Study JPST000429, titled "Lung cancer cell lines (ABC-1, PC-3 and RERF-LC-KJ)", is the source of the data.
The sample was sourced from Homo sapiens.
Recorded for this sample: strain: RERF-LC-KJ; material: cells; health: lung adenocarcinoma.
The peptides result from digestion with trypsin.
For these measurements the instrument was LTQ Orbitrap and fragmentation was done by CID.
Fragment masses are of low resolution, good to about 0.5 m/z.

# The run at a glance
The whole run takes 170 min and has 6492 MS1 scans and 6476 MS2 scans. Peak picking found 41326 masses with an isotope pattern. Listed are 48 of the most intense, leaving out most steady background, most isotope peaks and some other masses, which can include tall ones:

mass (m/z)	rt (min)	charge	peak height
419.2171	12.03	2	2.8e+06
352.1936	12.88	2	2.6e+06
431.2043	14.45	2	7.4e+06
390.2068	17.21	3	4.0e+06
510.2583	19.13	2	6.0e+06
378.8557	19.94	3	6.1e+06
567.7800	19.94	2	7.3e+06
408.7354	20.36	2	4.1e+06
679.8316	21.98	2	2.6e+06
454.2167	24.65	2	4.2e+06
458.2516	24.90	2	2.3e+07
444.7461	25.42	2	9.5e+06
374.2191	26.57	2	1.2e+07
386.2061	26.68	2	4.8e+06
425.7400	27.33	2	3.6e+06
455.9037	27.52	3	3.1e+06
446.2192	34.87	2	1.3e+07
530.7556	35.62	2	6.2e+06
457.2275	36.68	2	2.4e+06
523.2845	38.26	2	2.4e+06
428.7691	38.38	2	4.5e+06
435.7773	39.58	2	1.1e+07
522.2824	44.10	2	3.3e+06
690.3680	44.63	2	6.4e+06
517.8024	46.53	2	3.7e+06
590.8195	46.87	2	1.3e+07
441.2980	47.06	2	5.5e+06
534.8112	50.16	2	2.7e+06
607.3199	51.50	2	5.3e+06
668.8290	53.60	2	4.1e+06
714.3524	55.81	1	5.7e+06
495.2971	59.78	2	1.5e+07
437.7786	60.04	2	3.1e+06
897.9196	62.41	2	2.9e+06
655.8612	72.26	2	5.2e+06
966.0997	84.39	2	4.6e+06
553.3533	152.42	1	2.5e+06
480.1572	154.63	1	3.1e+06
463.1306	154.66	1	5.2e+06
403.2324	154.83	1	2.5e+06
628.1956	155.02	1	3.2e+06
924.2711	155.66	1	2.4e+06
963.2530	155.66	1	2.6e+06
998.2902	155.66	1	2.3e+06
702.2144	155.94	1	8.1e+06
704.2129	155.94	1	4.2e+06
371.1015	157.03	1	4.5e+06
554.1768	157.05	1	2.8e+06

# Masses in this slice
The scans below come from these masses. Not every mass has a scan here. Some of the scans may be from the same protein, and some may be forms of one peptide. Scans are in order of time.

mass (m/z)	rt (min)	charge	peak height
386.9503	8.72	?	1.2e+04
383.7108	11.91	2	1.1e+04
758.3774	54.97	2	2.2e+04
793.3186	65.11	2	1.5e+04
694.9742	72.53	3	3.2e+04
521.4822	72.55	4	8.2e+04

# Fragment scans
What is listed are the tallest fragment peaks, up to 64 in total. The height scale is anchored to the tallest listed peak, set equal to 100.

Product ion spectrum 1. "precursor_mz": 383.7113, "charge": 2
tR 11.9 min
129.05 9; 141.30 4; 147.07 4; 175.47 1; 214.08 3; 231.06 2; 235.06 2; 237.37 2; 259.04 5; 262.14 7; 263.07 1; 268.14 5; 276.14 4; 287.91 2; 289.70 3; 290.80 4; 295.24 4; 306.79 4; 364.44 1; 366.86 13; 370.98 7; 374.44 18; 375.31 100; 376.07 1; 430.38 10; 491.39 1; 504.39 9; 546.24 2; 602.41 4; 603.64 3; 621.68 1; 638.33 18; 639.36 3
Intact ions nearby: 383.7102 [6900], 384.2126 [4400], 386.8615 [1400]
ID: QFVTGSK, probability 70% or QFSGSLK, probability 25%
Protein: Usherin (USH2A, O75445), if the peptide is right
Peaks accounted for (first sequence):
y6	638.33
p-H2O²⁺	374.44
y1-H2O	129.05
b2-NH3	259.04
b6-H2O	602.41
b2	276.14
y1	147.07
y6 M+1	639.36

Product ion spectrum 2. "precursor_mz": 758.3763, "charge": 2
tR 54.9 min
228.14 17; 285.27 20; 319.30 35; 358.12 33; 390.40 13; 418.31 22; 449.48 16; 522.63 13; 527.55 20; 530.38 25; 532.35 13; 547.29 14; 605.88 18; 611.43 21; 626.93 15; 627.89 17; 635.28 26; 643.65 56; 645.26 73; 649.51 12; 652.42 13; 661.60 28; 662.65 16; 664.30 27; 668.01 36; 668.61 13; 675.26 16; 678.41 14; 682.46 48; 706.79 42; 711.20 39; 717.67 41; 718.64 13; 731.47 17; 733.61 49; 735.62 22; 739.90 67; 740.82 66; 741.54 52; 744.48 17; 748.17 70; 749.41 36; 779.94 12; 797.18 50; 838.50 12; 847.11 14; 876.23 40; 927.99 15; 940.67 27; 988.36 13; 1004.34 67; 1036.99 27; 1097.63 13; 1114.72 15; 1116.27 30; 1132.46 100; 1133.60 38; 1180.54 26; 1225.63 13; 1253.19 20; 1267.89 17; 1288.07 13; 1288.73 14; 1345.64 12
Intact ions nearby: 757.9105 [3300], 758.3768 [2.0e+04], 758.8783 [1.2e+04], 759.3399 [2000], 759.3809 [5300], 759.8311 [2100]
ID: NLGVQQSQGWVHY, probability 98%
Protein: Cyclin-dependent kinases regulatory subunit 1 (CKS1B, P61024)
Peaks accounted for:
y9	1132.46
y11²⁺	645.26
y8	1004.34
y7	876.23
y9 M+1	1133.60
b12²⁺	668.01
y2	319.30
b11-NH3	1180.54
y3	418.31
b3	285.27
b2	228.14
y11	1288.73
b8-NH3	838.50

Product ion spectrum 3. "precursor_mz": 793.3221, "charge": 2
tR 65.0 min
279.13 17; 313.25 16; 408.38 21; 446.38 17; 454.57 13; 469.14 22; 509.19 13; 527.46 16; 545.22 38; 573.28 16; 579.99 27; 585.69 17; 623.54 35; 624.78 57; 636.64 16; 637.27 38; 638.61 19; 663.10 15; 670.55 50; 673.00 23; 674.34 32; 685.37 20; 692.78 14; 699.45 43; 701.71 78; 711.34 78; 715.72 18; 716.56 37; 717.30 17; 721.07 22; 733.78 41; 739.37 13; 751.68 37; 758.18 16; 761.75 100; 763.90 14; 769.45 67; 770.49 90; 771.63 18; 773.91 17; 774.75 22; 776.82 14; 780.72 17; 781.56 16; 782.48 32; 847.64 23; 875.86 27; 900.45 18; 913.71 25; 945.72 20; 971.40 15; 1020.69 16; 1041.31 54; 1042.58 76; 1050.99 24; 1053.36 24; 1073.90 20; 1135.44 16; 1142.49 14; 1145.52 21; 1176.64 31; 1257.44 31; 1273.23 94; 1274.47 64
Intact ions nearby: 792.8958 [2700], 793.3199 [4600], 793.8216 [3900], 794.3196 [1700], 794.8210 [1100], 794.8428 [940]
ID: PSQMEHAMETM[+15.9949]MF, probability 70% or PSQMEHAMETMM[+15.9949]F, probability 30%
Protein: Protein S100-A10 (S100A10, P60903)
Peaks accounted for (first sequence):
y10	1273.23
y11²⁺ or b12-H2O²⁺	701.71
b9	1041.31
y10²⁺	637.27
y4	545.22
y5	674.34
y2-H2O	279.13
b5	573.28
b3	313.25
y9 or b10	1142.49

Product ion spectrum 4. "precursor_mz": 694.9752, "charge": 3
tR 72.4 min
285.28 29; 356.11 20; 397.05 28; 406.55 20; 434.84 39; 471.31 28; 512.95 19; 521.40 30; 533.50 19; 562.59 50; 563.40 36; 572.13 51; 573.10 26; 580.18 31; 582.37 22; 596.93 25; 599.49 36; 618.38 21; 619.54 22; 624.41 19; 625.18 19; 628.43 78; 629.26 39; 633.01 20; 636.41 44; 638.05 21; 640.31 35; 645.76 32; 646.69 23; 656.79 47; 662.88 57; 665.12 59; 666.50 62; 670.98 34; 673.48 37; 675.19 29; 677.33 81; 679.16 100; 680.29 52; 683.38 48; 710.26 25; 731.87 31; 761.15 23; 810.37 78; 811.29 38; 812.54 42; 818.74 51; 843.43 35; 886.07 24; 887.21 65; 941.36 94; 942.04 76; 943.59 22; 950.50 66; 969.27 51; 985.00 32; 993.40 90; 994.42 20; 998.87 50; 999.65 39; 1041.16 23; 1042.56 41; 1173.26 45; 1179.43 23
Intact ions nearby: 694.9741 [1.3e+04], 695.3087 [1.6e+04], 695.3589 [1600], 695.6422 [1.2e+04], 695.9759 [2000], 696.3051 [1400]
ID: PSQMEHAMETMMFTFHK, probability 99%
Protein: Protein S100-A10 (S100A10, P60903)
Peaks accounted for:
y5	679.16
y7	941.36
y16²⁺	993.40
y6	810.37
y16³⁺	662.88
y5 M+1	680.29
b16²⁺	969.27
b10²⁺	572.13
y8	1042.56
y6 M+1	811.29
b9²⁺	521.40
y7²⁺	471.31
b6	710.26
y14²⁺	886.07
b9	1041.16
b6²⁺	356.11

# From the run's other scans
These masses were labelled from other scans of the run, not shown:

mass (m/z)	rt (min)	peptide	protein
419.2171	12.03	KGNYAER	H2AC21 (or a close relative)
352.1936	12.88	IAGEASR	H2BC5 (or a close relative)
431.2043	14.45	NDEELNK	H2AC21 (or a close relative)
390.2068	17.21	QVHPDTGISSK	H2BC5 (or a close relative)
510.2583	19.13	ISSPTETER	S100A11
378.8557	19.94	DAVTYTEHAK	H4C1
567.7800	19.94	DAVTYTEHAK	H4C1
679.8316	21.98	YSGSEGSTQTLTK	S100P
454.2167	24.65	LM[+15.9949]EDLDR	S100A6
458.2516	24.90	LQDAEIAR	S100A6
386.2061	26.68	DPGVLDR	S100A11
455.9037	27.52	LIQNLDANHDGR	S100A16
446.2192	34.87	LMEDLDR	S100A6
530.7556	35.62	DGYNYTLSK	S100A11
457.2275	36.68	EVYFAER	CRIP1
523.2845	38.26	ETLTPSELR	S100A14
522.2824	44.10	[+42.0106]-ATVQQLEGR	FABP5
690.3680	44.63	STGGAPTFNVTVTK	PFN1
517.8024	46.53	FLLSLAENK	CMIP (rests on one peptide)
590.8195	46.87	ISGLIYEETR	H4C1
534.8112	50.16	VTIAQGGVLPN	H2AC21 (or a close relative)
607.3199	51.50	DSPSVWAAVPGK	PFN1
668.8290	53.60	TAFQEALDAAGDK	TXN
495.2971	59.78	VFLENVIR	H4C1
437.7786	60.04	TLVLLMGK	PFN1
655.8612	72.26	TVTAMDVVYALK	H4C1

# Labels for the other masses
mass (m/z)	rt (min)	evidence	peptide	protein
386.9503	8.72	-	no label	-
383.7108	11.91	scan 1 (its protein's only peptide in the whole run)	QFVTGSK (uncertain)	USH2A, if the peptide is right (rests on one peptide)
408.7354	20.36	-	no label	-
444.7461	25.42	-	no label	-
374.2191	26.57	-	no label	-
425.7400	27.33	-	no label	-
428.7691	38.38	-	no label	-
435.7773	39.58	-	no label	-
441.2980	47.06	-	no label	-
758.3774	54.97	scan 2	NLGVQQSQGWVHY	CKS1B
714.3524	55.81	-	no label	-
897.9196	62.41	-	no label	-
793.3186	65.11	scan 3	PSQMEHAMETM[+15.9949]MF (site uncertain)	S100A10
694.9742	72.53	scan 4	PSQMEHAMETMMFTFHK	S100A10
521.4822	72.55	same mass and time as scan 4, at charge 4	PSQMEHAMETMMFTFHK	S100A10
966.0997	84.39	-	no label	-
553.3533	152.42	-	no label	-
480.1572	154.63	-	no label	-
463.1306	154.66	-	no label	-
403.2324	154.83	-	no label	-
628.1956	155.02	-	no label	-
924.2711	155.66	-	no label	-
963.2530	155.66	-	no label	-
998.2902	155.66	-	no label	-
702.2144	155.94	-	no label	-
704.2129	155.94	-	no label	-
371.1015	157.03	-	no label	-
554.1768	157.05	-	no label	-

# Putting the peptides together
- Scans 3 and 4: 2 peptides of Protein S100-A10 (S100A10, P60903). These scans cover residues 2-18 of its 97 residues.